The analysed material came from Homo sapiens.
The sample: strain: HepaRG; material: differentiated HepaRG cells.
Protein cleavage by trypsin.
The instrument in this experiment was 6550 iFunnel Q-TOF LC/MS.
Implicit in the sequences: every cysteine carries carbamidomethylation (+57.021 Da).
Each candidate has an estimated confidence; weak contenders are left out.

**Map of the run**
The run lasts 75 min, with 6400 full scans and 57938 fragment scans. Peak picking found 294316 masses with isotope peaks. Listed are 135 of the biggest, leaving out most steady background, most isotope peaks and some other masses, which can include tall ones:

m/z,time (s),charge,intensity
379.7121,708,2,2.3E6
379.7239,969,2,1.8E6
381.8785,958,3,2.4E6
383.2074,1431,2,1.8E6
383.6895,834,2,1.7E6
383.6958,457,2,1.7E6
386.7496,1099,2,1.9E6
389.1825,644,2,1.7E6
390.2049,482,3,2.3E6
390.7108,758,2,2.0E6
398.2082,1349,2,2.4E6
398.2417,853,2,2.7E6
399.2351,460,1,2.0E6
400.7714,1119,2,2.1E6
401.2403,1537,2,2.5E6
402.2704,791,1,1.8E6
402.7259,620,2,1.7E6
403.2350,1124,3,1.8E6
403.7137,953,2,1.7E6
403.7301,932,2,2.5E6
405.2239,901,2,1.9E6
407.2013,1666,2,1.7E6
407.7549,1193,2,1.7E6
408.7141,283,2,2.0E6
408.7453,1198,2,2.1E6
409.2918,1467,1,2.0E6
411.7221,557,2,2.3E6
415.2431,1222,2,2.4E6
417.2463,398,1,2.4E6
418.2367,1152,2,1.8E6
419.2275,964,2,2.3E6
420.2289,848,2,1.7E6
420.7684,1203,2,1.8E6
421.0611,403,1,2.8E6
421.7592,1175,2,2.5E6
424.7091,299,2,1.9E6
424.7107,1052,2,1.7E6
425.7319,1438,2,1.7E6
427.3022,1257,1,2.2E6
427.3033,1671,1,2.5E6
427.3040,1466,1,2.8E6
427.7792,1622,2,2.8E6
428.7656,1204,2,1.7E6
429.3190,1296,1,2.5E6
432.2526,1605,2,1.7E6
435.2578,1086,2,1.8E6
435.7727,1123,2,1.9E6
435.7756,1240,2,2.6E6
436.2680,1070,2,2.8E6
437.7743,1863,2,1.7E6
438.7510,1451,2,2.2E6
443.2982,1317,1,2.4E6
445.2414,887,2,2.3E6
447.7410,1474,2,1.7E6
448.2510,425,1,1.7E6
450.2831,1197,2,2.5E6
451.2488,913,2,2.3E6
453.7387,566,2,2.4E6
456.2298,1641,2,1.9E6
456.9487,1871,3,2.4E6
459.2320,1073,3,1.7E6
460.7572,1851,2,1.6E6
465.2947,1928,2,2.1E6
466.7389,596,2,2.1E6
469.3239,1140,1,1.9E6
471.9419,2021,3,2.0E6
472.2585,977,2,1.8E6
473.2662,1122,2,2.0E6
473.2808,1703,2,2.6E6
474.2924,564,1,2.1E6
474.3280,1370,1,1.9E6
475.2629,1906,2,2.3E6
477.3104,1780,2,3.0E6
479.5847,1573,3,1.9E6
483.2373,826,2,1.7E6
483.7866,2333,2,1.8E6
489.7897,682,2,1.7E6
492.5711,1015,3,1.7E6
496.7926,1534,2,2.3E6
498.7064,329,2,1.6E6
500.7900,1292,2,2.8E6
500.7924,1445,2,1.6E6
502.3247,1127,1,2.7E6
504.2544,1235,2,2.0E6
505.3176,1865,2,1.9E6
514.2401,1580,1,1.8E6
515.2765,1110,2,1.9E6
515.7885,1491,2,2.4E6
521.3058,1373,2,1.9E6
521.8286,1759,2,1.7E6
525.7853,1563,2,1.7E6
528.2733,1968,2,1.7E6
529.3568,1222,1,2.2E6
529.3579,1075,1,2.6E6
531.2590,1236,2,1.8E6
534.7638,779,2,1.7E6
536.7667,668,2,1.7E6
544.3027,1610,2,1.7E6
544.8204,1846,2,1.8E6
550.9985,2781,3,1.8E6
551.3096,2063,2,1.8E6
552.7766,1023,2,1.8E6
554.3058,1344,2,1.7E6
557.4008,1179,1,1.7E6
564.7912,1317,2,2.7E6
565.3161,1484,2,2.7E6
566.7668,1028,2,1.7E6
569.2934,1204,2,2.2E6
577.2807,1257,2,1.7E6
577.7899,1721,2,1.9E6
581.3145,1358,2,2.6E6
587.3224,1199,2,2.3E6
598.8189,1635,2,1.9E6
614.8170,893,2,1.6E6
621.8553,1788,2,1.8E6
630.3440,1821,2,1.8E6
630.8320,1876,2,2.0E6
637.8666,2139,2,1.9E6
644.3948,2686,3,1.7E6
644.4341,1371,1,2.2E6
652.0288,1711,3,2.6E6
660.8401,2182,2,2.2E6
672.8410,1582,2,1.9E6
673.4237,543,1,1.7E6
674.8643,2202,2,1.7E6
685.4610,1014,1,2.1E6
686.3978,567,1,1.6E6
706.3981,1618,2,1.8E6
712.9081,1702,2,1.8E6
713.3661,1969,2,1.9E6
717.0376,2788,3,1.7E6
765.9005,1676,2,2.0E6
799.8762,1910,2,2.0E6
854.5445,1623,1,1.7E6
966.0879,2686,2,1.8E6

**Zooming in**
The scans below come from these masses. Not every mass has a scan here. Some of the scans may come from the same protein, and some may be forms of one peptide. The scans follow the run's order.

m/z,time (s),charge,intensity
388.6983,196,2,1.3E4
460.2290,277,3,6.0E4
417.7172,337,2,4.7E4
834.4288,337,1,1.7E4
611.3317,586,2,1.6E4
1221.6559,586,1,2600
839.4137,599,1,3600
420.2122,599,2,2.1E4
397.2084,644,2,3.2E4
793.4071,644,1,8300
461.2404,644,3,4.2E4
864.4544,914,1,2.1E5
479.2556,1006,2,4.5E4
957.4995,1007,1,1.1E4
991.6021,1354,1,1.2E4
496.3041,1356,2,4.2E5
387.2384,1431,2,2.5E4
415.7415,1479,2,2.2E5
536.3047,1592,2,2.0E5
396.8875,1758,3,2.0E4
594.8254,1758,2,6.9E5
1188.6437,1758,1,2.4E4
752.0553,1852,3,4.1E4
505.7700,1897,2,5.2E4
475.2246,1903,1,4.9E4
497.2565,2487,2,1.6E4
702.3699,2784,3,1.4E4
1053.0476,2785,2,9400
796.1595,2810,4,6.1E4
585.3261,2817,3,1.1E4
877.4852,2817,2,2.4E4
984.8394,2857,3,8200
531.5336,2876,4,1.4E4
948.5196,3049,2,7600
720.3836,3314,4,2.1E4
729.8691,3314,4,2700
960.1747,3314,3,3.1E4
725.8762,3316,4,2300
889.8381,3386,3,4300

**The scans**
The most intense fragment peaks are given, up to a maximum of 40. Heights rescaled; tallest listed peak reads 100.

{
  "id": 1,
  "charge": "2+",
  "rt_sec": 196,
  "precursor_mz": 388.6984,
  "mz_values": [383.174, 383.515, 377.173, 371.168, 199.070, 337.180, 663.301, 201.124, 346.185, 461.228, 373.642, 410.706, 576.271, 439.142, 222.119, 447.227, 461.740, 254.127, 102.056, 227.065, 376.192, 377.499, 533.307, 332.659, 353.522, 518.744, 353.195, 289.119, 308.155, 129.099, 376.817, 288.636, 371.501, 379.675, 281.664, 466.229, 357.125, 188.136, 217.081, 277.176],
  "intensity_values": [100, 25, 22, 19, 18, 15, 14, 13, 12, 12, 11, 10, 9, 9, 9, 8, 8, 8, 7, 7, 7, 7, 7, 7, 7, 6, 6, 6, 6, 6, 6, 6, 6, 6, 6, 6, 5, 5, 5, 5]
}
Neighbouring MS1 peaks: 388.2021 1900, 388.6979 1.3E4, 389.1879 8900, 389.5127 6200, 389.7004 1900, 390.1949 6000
Rank 1: LSEASGGR
Probability correct: 0.90
Not ruled out: none
From: Zinc finger CCCH domain-containing protein 15 (ZC3H15, Q8WU90)
Ions assigned: 102.056 [Imm-E]; 201.124 [b2]; 288.636 [y6^2+]; 376.192 [y4]; 447.227 [y5]; 576.271 [y6]; 663.301 [y7]

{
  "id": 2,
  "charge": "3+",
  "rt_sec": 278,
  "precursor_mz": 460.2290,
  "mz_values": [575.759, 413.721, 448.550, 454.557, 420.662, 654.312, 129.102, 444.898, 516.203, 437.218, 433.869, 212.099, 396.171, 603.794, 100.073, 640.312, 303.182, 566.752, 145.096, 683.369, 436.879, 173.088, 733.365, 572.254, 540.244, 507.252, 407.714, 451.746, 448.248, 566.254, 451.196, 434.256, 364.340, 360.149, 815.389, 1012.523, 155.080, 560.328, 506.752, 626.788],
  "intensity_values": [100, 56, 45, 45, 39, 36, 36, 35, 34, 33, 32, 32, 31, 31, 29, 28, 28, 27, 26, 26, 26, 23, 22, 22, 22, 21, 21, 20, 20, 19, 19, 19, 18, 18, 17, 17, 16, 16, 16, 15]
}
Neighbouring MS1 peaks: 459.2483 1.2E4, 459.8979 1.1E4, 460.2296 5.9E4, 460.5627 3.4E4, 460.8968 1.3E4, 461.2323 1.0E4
Rank 1: ATGHADEHLAQTK
Probability correct: 0.90
Not ruled out: none
From: EZH inhibitory protein (EZHIP, Q86X51)
Ions assigned: 129.102 [y1-H2O]; 145.096 [a2]; 155.080 [b2-H2O]; 173.088 [b2]; 212.099 [b3-H2O]; 413.721 [y7^2+]; 454.557 [precursor-NH3^3+]; 506.752 [y9^2+]; 560.328 [y5]; 566.254 [b11^2+]; 603.794 [y11^2+]; 654.312 [y12^2+]; 1012.523 [y9]

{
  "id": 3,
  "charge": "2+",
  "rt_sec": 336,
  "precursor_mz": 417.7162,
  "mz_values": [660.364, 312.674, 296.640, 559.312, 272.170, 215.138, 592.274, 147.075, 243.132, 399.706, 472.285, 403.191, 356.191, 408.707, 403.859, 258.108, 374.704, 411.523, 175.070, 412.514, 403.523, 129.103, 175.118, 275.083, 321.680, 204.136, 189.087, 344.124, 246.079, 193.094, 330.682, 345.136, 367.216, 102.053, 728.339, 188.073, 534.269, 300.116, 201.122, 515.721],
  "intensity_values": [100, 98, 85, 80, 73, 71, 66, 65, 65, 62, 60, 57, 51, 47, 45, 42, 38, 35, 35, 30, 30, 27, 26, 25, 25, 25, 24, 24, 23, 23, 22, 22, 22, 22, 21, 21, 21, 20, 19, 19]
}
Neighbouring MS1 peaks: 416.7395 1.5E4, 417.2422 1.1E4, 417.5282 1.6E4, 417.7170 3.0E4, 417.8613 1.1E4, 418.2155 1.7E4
Rank 1: SSTSTVPR
Probability correct: 0.90
Not ruled out: none
From: Electron transfer flavoprotein-ubiquinone oxidoreductase, mitochondrial (ETFDH, Q16134)
Ions assigned: 147.075 [a2]; 175.070 [b2]; 175.118 [y1]; 258.108 [b3-H2O]; 272.170 [y2]; 321.680 [y6-H2O^2+]; 330.682 [y6^2+]; 345.136 [b4-H2O]; 408.707 [precursor-H2O^2+]; 472.285 [y4]; 559.312 [y5]; 660.364 [y6]

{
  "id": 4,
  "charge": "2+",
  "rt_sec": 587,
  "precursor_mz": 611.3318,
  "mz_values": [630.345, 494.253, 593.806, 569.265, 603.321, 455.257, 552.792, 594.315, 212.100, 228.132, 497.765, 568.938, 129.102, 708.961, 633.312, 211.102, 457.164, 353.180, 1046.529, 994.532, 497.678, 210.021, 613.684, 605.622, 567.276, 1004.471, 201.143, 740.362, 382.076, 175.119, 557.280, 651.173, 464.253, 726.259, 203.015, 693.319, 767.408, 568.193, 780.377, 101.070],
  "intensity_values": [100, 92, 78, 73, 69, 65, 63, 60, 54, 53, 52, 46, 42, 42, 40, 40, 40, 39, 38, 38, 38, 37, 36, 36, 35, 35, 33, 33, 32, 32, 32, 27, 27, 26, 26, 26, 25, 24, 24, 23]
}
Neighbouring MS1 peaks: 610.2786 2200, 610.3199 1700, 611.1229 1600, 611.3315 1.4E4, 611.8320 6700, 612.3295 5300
Rank 1: VQNIHPVESAK
Probability correct: 0.90
Not ruled out: none
From: Nucleobindin-2 (NUCB2, P80303)
Ions assigned: 101.070 [Imm-Q]; 129.102 [y1-H2O]; 228.132 [b2]; 455.257 [b4]; 494.253 [b9-NH3^2+]; 497.765 [y9^2+]; 552.792 [y10-H2O^2+]; 630.345 [y6]; 767.408 [y7]; 994.532 [y9]

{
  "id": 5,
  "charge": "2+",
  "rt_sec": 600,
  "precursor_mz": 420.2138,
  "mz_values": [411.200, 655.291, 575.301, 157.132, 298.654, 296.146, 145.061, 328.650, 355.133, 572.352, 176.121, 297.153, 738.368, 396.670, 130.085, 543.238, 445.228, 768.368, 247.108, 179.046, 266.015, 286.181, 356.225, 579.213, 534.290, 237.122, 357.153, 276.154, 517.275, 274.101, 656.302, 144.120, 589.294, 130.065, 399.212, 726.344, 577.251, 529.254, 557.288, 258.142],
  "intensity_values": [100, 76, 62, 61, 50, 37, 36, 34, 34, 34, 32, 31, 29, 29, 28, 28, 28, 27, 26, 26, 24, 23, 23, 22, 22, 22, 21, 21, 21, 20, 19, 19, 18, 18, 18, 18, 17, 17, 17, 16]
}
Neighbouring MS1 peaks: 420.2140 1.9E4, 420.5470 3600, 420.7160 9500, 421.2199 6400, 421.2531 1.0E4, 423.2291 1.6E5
Rank 1: ALTYDEK
Probability correct: 0.90
Not ruled out: none
From: Tubulin-specific chaperone D (TBCD, Q9BTW9)
Ions assigned: 130.085 [y1-NH3]; 157.132 [a2]; 258.142 [y2-H2O]; 276.154 [y2]; 286.181 [b3]; 411.200 [precursor-H2O^2+]; 655.291 [y5]; 768.368 [y6]

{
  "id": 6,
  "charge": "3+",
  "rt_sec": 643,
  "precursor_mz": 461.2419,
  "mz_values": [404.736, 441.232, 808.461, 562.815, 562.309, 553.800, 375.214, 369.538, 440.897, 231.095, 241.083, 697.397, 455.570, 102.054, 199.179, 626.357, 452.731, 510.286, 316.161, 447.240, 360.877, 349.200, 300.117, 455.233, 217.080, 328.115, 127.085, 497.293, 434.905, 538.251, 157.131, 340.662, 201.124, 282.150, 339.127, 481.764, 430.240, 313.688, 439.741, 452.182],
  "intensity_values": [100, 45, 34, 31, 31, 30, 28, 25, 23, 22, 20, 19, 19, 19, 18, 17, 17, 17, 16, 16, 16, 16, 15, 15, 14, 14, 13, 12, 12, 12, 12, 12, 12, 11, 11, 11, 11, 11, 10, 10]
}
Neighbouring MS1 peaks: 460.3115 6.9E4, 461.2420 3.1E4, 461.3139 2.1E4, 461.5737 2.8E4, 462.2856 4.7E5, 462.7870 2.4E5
Rank 1: no confident match

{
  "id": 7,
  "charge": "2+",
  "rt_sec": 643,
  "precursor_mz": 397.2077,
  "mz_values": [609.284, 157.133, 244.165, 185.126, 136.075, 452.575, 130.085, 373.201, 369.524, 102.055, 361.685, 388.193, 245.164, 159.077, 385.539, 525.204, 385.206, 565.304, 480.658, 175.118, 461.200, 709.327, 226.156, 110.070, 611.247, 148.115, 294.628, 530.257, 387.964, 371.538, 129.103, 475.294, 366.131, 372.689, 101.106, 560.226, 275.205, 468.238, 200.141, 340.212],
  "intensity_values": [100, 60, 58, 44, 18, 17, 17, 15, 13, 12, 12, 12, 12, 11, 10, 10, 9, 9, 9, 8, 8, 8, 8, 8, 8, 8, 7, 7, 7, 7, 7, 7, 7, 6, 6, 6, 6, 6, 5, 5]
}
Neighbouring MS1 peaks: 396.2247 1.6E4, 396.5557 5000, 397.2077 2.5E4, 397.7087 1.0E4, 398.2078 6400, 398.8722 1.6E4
Rank 1: ALYSDPK
Probability correct: 0.85
Not ruled out: none
From: Retinoid-inducible serine carboxypeptidase (SCPEP1, Q9HB40)
Ions assigned: 101.106 [Imm-K]; 129.103 [y1-H2O]; 130.085 [y1-NH3]; 136.075 [Imm-Y]; 157.133 [a2]; 185.126 [b2]; 226.156 [y2-H2O]; 244.165 [y2]; 361.685 [y6^2+]; 366.131 [int YSD]; 609.284 [y5]

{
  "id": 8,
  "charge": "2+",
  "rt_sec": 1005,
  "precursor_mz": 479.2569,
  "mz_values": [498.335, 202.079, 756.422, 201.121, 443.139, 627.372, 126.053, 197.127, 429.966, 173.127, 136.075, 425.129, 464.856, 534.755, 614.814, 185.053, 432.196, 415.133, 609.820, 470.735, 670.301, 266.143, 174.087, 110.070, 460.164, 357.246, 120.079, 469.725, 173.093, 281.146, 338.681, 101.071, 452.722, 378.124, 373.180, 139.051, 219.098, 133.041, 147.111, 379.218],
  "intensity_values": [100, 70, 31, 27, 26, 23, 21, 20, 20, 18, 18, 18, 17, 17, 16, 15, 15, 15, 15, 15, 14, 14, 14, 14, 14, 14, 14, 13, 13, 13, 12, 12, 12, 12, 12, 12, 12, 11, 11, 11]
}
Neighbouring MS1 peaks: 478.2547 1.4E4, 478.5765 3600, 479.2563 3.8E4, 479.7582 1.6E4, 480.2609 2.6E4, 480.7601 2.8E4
Rank 1: SNEEPLLR
Probability correct: 0.90
Not ruled out: none
From: Ribonucleoside-diphosphate reductase subunit M2 B (RRM2B, Q7LG56)
Ions assigned: 174.087 [a2]; 185.053 [b2-NH3]; 202.079 [b2]; 443.139 [b4-NH3]; 460.164 [b4]; 470.735 [precursor-NH3^2+]; 498.335 [y4]; 627.372 [y5]; 670.301 [b6]; 756.422 [y6]

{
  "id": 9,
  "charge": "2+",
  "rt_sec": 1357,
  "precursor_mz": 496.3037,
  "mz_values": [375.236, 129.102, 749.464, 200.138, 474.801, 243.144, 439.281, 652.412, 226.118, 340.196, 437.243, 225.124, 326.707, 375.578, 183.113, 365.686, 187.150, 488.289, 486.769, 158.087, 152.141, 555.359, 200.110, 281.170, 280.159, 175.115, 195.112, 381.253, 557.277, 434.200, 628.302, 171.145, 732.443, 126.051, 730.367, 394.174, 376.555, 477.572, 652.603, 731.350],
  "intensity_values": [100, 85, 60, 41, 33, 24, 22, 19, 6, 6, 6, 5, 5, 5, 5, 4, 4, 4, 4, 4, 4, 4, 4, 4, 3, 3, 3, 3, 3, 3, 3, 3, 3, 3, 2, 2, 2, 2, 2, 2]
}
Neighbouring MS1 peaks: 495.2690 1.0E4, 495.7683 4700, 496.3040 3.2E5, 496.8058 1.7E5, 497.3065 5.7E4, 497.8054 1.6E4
Rank 1: NKPPGLLPR
Probability correct: 0.95
Not ruled out: none
From: Glutathione S-transferase kappa 1 (GSTK1, Q9Y2Q3)
Ions assigned: 175.115 [y1]; 195.112 [int PP]; 226.118 [b2-NH3]; 243.144 [b2]; 326.707 [y6^2+]; 340.196 [b3]; 375.236 [y7^2+]; 437.243 [b4]; 439.281 [y8^2+]; 555.359 [y5]; 652.412 [y6]; 732.443 [y7-NH3]; 749.464 [y7]

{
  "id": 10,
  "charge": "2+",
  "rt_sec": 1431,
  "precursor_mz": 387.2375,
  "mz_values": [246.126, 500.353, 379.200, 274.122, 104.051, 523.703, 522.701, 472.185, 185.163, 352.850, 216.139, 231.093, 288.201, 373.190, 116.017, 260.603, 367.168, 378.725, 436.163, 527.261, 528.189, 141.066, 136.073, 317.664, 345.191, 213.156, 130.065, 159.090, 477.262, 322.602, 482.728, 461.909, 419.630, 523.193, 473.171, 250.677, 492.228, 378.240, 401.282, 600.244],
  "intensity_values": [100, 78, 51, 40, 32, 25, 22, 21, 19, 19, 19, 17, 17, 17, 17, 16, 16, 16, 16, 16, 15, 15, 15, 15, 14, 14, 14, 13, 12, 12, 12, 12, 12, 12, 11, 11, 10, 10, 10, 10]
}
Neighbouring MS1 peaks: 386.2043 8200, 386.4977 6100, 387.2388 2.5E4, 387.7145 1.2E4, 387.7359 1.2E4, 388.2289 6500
Rank 1: MAAVLLR
Probability correct: 0.70
Not ruled out: none
From: Importin-5 (IPO5, O00410), if the peptide is right
Ions assigned: 104.051 [Imm-M]; 185.163 [int VL-CO]; 213.156 [int VL]; 246.126 [a3]; 250.677 [y4^2+]; 274.122 [b3]; 288.201 [y2]; 345.191 [a4]; 373.190 [b4]; 378.240 [precursor-H2O^2+]; 378.725 [precursor-NH3^2+]; 401.282 [y3]; 500.353 [y4]

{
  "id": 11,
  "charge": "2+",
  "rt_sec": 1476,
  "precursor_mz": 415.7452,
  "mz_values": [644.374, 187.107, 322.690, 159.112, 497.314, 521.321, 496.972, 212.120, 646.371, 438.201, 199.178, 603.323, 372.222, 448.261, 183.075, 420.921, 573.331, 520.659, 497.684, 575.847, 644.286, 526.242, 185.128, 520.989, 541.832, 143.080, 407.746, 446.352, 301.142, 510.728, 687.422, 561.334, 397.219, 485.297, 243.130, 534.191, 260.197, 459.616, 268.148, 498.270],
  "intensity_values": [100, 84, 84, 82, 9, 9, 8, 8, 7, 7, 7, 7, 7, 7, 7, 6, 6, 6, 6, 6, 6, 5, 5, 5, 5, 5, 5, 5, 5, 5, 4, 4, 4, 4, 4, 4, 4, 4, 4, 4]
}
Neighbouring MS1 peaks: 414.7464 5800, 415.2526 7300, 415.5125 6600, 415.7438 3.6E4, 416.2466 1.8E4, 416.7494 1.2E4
Rank 1: no peptide assigned

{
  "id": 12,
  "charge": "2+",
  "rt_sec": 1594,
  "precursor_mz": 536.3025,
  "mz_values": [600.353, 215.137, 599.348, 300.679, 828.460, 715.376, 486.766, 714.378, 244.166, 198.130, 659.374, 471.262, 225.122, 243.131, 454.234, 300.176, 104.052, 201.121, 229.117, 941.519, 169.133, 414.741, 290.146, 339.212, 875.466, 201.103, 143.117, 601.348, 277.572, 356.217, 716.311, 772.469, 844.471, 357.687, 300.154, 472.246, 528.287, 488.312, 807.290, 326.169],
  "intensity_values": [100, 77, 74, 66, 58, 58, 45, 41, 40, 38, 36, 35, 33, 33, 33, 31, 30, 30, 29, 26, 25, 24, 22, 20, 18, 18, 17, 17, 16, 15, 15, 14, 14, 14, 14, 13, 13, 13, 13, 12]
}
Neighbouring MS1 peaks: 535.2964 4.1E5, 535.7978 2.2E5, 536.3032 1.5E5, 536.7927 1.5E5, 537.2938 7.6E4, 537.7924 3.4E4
Rank 1: not identified

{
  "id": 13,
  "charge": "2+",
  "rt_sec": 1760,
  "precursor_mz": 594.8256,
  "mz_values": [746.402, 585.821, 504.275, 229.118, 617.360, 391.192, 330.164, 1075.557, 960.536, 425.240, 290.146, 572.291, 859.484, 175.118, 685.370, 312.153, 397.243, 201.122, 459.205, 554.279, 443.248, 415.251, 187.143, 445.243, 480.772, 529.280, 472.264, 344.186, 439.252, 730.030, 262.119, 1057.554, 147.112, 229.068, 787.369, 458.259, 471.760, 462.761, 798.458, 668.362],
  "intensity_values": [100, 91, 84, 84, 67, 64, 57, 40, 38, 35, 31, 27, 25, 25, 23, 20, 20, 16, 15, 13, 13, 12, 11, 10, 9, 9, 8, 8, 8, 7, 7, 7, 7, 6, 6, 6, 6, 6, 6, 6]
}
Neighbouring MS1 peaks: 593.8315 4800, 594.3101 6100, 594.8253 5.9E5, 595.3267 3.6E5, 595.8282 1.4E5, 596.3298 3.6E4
Rank 1: IDTIEIITDR
Probability correct: 0.99
Not ruled out: none
From: Heterogeneous nuclear ribonucleoproteins A2/B1 (HNRNPA2B1, P22626)
Ions assigned: 175.118 [y1]; 201.122 [a2]; 229.118 [b2]; 290.146 [y2]; 312.153 [b3-H2O]; 330.164 [b3]; 391.192 [y3]; 415.251 [a4]; 425.240 [b4-H2O]; 443.248 [b4]; 459.205 [int DTIE]; 471.760 [y8-H2O^2+]; 480.772 [y8^2+]; 504.275 [y4]; 529.280 [y9-H2O^2+]; 554.279 [b5-H2O]; 572.291 [b5]; 585.821 [precursor-H2O^2+]; 617.360 [y5]; 685.370 [b6]; 746.402 [y6]; 798.458 [b7]; 859.484 [y7]; 960.536 [y8]; 1057.554 [y9-H2O]; 1075.557 [y9]

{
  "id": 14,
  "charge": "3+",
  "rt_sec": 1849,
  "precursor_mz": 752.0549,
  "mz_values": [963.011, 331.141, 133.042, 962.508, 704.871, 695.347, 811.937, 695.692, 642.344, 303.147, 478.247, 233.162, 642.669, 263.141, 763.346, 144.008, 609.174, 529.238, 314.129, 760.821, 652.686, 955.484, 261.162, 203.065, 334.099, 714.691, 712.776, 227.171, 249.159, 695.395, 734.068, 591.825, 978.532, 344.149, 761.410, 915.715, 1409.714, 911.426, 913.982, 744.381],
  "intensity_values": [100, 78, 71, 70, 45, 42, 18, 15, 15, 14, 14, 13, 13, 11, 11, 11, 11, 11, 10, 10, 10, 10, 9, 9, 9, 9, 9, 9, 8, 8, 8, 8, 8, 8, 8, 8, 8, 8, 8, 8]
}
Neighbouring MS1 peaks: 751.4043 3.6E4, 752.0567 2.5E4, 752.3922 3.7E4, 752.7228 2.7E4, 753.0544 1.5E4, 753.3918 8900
Rank 1: LGCPGFTLPEVKPNPVEGGASK
Probability correct: 0.90
Not ruled out: none
From: Glutamate--cysteine ligase catalytic subunit (GCLC, P48506)
Ions assigned: 133.042 [Imm-C(cam)]; 303.147 [a3]; 331.141 [b3]; 478.247 [y10^2+]; 591.825 [y12^2+]; 695.347 [y20^3+]; 704.871 [y14^2+]; 744.381 [y8]; 761.410 [y15^2+]; 811.937 [y16^2+]; 913.982 [y18^2+]; 955.484 [y10]; 962.508 [y19^2+]; 963.011 [y19^2+ M+1]

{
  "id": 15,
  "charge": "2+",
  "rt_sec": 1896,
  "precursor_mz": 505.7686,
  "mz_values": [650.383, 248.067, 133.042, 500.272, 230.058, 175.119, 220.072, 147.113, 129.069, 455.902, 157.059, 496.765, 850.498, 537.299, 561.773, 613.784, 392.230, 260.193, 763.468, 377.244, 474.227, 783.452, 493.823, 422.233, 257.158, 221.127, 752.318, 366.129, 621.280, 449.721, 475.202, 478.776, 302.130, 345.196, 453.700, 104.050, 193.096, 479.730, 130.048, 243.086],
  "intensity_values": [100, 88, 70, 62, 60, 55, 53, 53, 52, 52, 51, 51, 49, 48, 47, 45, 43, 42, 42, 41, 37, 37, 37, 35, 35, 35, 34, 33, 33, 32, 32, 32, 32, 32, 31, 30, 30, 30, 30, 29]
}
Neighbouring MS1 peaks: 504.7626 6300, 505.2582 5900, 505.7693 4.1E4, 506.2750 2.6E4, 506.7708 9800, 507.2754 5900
Rank 1: CSILNYLK
Probability correct: 0.99
Not ruled out: none
From: Glutamate--cysteine ligase catalytic subunit (GCLC, P48506)
Ions assigned: 133.042 [a1]; 147.113 [y1]; 220.072 [a2]; 230.058 [b2-H2O]; 248.067 [b2]; 260.193 [y2]; 474.227 [b4]; 496.765 [precursor-H2O^2+]; 537.299 [y4]; 650.383 [y5]; 763.468 [y6]; 850.498 [y7]

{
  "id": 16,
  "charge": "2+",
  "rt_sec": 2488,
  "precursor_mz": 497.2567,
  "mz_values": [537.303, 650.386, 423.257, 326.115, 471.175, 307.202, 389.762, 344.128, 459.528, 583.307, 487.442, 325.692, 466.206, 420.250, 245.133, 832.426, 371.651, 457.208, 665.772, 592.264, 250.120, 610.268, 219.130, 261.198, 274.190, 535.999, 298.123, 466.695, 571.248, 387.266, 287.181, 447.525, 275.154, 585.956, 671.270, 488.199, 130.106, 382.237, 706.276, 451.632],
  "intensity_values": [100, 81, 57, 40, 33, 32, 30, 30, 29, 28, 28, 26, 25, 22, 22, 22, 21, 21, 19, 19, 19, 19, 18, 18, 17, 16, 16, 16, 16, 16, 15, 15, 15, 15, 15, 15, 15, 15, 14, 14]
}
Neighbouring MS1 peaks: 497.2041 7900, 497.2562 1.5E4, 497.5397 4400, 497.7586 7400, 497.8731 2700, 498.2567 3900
Rank 1: unassigned

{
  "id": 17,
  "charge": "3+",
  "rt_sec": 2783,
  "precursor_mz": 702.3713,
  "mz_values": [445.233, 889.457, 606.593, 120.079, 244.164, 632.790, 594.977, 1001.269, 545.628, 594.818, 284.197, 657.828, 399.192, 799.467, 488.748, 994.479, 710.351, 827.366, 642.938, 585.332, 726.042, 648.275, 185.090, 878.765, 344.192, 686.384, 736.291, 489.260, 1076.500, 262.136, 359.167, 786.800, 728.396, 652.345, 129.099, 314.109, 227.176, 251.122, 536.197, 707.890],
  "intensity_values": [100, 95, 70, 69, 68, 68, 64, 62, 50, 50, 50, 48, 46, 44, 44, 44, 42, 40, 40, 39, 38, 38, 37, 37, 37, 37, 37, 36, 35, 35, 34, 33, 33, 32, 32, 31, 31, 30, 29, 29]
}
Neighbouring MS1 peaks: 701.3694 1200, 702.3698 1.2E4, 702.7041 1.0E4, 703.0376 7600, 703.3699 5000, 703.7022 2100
Rank 1: LTFPGGLLIGCSPGFMNVPK
Probability correct: 0.90
Not ruled out: none
From: Electron transfer flavoprotein-ubiquinone oxidoreductase, mitochondrial (ETFDH, Q16134)
Ions assigned: 120.079 [Imm-F]; 244.164 [y2]; 284.197 [int GLL]; 344.192 [b3-H2O]; 359.167 [int FPGG]; 445.233 [y8^2+]; 488.748 [y9^2+]; 686.384 [b7]; 710.351 [y13^2+]; 799.467 [b8]; 889.457 [y8]

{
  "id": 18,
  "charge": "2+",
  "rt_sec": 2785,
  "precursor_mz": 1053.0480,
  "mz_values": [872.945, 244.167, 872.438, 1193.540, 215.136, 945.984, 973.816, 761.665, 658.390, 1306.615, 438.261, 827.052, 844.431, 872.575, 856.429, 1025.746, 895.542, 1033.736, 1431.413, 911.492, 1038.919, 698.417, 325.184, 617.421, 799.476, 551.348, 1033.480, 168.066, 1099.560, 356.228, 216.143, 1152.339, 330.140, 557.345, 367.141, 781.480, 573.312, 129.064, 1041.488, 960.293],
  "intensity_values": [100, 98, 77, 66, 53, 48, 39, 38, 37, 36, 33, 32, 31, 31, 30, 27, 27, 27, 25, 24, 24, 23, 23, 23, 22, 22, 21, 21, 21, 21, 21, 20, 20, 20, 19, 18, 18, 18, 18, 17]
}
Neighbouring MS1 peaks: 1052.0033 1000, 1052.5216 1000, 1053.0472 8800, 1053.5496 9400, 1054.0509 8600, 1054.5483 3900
Rank 1: LTFPGGLLIGCSPGFMNVPK
Probability correct: 0.90
Not ruled out: none
From: Electron transfer flavoprotein-ubiquinone oxidoreductase, mitochondrial (ETFDH, Q16134)
Ions assigned: 215.136 [b2]; 244.167 [y2]; 573.312 [b6]; 799.476 [b8]; 872.438 [y17^2+]; 872.945 [y17^2+ M+1]; 945.984 [y18^2+]; 1193.540 [y11]; 1306.615 [y12]

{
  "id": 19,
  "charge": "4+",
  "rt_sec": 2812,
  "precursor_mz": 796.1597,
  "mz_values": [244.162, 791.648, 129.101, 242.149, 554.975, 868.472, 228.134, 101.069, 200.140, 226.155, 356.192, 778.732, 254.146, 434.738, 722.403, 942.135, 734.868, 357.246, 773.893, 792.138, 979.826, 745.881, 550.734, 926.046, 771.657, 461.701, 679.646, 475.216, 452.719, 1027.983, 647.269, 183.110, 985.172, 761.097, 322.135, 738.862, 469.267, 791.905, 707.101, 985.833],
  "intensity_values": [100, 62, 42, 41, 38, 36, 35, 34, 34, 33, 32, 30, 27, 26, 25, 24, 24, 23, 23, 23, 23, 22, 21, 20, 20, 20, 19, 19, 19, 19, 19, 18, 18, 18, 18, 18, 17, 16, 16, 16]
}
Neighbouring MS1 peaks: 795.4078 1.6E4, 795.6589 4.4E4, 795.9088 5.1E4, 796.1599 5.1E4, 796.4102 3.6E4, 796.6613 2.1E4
Rank 1: unknown

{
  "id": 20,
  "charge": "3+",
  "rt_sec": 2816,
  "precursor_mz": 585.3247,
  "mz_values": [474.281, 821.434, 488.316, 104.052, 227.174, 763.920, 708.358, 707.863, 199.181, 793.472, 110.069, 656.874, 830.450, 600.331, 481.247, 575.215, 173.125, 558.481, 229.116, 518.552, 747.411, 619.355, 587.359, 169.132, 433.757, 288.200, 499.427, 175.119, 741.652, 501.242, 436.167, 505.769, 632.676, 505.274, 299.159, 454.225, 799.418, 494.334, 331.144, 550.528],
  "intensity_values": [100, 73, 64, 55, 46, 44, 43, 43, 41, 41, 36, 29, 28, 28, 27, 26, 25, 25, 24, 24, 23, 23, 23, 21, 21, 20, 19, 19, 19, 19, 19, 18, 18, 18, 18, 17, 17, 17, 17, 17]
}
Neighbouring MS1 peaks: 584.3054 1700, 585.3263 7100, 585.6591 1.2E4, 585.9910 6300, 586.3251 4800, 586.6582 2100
Rank 1: LLIPVAEGMNEIWLR
Probability correct: 0.99
Not ruled out: none
From: Fermitin family homolog 2 (FERMT2, Q96AC1)
Ions assigned: 104.052 [Imm-M]; 175.119 [y1]; 199.181 [a2]; 227.174 [b2]; 288.200 [y2]; 454.225 [int PVAEG]; 474.281 [y3]; 481.247 [y7^2+]; 501.242 [y8-NH3^2+]; 587.359 [y4]; 707.863 [y12^2+]; 793.472 [b8]; 830.450 [y6]

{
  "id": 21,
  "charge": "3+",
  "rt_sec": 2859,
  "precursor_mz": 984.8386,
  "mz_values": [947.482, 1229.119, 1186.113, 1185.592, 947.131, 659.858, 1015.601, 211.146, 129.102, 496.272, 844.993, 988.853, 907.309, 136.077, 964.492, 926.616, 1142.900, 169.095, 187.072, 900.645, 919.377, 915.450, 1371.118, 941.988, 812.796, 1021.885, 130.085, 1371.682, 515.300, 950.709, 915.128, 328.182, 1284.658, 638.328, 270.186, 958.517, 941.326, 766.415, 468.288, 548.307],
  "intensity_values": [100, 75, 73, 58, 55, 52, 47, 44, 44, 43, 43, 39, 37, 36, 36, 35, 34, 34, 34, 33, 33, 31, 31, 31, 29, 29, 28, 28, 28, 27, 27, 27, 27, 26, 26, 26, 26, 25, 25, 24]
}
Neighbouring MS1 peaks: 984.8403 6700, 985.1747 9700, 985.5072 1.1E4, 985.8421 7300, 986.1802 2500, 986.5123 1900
Rank 1: LPADVSPINYSLCLKPDLLDFTFEGK
Probability correct: 0.60
Not ruled out: none
From: Puromycin-sensitive aminopeptidase (NPEPPS, P55786), if the peptide is right
Ions assigned: 129.102 [y1-H2O]; 130.085 [y1-NH3]; 136.077 [Imm-Y]; 211.146 [b2]; 496.272 [b5]; 515.300 [int LCLK]; 941.988 [y16^2+]; 1185.592 [y20^2+]; 1229.119 [y21^2+]; 1371.682 [y24^2+]

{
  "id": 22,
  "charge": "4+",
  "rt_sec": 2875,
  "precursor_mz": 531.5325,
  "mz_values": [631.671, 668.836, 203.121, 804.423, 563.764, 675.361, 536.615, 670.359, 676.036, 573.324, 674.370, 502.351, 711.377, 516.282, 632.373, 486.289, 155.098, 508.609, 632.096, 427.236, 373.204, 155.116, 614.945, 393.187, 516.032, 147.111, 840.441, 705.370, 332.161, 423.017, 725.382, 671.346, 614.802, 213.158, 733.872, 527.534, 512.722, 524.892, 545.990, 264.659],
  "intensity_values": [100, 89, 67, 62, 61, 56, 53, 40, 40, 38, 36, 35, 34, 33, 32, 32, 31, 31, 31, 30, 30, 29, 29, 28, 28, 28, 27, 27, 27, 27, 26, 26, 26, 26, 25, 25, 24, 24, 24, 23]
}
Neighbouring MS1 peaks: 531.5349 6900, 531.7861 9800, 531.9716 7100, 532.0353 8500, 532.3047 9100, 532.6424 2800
Rank 1: no reliable match

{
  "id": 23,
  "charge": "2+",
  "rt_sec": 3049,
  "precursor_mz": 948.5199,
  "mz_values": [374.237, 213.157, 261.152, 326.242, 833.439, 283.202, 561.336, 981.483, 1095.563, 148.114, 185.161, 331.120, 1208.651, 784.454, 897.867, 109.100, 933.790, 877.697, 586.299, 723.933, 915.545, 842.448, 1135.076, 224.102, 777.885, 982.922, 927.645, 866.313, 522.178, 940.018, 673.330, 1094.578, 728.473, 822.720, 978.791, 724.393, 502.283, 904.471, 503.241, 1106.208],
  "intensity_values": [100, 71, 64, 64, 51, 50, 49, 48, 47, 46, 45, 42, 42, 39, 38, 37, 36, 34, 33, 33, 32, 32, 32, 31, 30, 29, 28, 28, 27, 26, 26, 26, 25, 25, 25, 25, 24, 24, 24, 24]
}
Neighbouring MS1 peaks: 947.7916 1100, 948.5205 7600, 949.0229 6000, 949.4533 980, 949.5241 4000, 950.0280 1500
Rank 1: IVLFDTLLEEYSVLNK
Probability correct: 0.90
Not ruled out: none
From: CAAX prenyl protease 1 homolog (ZMPSTE24, O75844)
Ions assigned: 185.161 [a2]; 213.157 [b2]; 261.152 [y2]; 326.242 [b3]; 374.237 [y3]; 784.454 [b7-H2O]; 833.439 [y14-H2O^2+]; 842.448 [y14^2+]; 915.545 [b8]; 940.018 [precursor-NH3^2+]; 981.483 [y8]; 1094.578 [y9]

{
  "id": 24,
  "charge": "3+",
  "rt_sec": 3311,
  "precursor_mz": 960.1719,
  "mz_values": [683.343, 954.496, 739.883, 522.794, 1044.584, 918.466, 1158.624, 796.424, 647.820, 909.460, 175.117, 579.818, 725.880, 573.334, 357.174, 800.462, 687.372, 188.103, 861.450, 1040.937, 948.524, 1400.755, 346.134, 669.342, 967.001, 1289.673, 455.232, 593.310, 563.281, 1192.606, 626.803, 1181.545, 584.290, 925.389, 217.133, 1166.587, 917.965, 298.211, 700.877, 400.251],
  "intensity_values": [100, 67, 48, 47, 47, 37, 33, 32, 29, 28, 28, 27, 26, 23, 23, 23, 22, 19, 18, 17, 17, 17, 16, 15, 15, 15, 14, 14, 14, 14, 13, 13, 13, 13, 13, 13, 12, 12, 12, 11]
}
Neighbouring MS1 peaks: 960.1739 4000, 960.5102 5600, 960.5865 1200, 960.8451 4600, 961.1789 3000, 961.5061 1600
Rank 1: LGDPAEYAHLVQAIIENPFLNGEVIR
Probability correct: 0.90
Not ruled out: none
From: 3-hydroxyacyl-CoA dehydrogenase type-2 (HSD17B10, Q99714)
Ions assigned: 175.117 [y1]; 298.211 [int AII]; 357.174 [int IEN]; 522.794 [y9^2+]; 573.334 [y5]; 579.818 [y10^2+]; 647.820 [b12^2+]; 683.343 [b13^2+]; 687.372 [y6]; 700.877 [y12^2+]; 739.883 [b14^2+]; 796.424 [b15^2+]; 800.462 [y7]; 909.460 [b17-NH3^2+]; 917.965 [b17^2+]; 954.496 [precursor-NH3^3+]; 1044.584 [y9]; 1158.624 [y10]; 1166.587 [b11]; 1400.755 [y12]

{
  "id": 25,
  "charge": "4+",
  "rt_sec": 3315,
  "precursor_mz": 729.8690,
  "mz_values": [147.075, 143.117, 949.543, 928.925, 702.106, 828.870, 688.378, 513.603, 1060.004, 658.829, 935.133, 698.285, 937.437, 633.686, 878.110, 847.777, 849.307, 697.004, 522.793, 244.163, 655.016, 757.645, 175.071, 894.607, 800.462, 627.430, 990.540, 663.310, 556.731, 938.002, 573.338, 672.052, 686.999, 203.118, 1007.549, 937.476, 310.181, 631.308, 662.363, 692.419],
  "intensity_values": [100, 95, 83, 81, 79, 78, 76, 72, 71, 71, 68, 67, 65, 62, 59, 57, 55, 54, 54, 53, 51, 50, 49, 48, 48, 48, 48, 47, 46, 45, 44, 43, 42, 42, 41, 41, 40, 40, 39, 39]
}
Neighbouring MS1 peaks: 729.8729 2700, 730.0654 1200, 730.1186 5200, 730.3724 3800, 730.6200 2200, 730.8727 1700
Rank 1: LGDPAEYAHLVQAIIENPFLNGEVIR and a calcium ion in place of two protons (+37.947 Da), position not fixed by the fragments
Probability correct: 0.40
Not ruled out: none
From: 3-hydroxyacyl-CoA dehydrogenase type-2 (HSD17B10, Q99714), if the peptide is right
Ions assigned: 143.117 [a2]; 522.793 [y9^2+]; 573.338 [y5]; 663.310 [y11^2+]; 800.462 [y7]; 935.133 [y25^3+]

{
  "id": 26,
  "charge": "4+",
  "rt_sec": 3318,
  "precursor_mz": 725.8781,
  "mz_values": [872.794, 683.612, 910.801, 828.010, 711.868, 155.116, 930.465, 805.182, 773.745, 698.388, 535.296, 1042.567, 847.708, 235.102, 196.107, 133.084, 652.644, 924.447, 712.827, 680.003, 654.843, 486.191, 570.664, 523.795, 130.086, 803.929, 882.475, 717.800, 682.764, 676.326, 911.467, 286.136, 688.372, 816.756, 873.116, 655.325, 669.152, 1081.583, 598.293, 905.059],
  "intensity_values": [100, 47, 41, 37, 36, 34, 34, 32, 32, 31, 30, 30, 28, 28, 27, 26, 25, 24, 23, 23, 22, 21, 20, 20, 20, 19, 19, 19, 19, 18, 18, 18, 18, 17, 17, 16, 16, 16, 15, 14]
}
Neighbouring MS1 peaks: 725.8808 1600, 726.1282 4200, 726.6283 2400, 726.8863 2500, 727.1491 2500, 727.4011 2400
Rank 1: none found

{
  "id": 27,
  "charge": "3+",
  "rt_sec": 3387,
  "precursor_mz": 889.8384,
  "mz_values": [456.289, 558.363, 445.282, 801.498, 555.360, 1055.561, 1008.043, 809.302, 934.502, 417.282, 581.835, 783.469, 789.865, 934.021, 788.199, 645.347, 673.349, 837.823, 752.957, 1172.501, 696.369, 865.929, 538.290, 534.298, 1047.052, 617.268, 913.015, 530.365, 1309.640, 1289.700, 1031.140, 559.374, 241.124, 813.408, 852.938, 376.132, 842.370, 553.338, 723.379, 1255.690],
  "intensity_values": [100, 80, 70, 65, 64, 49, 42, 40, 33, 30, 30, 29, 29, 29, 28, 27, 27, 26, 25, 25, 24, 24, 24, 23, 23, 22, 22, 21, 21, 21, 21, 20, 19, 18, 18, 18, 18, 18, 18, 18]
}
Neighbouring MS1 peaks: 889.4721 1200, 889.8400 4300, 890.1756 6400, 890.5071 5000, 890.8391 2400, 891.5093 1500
Rank 1: IIFALPGNPVSAVVTCNLFVVPALR
Probability correct: 0.90
Not ruled out: none
From: Gephyrin (GPHN, Q9NQX3)
Ions assigned: 417.282 [a4]; 445.282 [b4]; 456.289 [y4]; 530.365 [a5]; 555.360 [y5]; 558.363 [b5]; 645.347 [y11^2+]; 801.498 [y7]; 913.015 [y17-NH3^2+]; 1047.052 [y20-NH3^2+]; 1055.561 [y20^2+]; 1289.700 [y11]

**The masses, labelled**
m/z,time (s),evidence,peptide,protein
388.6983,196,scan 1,LSEASGGR,ZC3H15
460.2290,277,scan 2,ATGHADEHLAQTK,EZHIP
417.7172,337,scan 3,SSTSTVPR,ETFDH
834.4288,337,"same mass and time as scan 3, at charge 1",SSTSTVPR,ETFDH
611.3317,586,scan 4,VQNIHPVESAK,NUCB2
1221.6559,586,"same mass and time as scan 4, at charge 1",VQNIHPVESAK,NUCB2
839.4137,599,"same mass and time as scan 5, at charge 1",ALTYDEK,TBCD
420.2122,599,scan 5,ALTYDEK,TBCD
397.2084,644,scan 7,ALYSDPK,SCPEP1
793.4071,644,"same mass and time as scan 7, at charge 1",ALYSDPK,SCPEP1
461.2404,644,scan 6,no label,-
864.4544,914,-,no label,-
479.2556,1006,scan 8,SNEEPLLR,RRM2B
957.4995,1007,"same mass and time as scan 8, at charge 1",SNEEPLLR,RRM2B
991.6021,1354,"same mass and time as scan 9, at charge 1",NKPPGLLPR,GSTK1
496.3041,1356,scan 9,NKPPGLLPR,GSTK1
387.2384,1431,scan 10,MAAVLLR (uncertain),"IPO5, if the peptide is right"
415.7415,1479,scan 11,no label,-
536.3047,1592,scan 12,no label,-
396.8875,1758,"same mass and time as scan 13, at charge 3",IDTIEIITDR,HNRNPA2B1
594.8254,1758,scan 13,IDTIEIITDR,HNRNPA2B1
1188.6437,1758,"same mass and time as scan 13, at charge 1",IDTIEIITDR,HNRNPA2B1
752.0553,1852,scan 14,LGCPGFTLPEVKPNPVEGGASK,GCLC
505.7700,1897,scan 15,CSILNYLK,GCLC
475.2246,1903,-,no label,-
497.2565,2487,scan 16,no label,-
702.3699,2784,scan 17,LTFPGGLLIGCSPGFMNVPK,ETFDH
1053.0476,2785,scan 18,LTFPGGLLIGCSPGFMNVPK,ETFDH
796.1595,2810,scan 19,no label,-
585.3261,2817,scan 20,LLIPVAEGMNEIWLR,FERMT2
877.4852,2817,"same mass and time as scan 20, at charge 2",LLIPVAEGMNEIWLR,FERMT2
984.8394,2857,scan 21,LPADVSPINYSLCLKPDLLDFTFEGK (uncertain),"NPEPPS, if the peptide is right"
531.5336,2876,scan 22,no label,-
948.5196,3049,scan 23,IVLFDTLLEEYSVLNK,ZMPSTE24
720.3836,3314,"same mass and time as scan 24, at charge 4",LGDPAEYAHLVQAIIENPFLNGEVIR,HSD17B10
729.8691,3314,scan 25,LGDPAEYAHLVQAIIENPFLNGEVIR + a calcium ion in place of two protons (+37.947 Da) (site open) (only a guess),"HSD17B10, if the peptide is right"
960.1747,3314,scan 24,LGDPAEYAHLVQAIIENPFLNGEVIR,HSD17B10
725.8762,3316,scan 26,no label,-
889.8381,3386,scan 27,IIFALPGNPVSAVVTCNLFVVPALR,GPHN

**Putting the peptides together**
- Scans 3, 17 and 18: 2 peptides of Electron transfer flavoprotein-ubiquinone oxidoreductase, mitochondrial (ETFDH, Q16134). These scans cover residues 34-41 and 377-396 of its 617 residues.
- Scans 14 and 15: 2 peptides of Glutamate--cysteine ligase catalytic subunit (GCLC, P48506). These scans cover residues 150-171 and 553-560 of its 637 residues.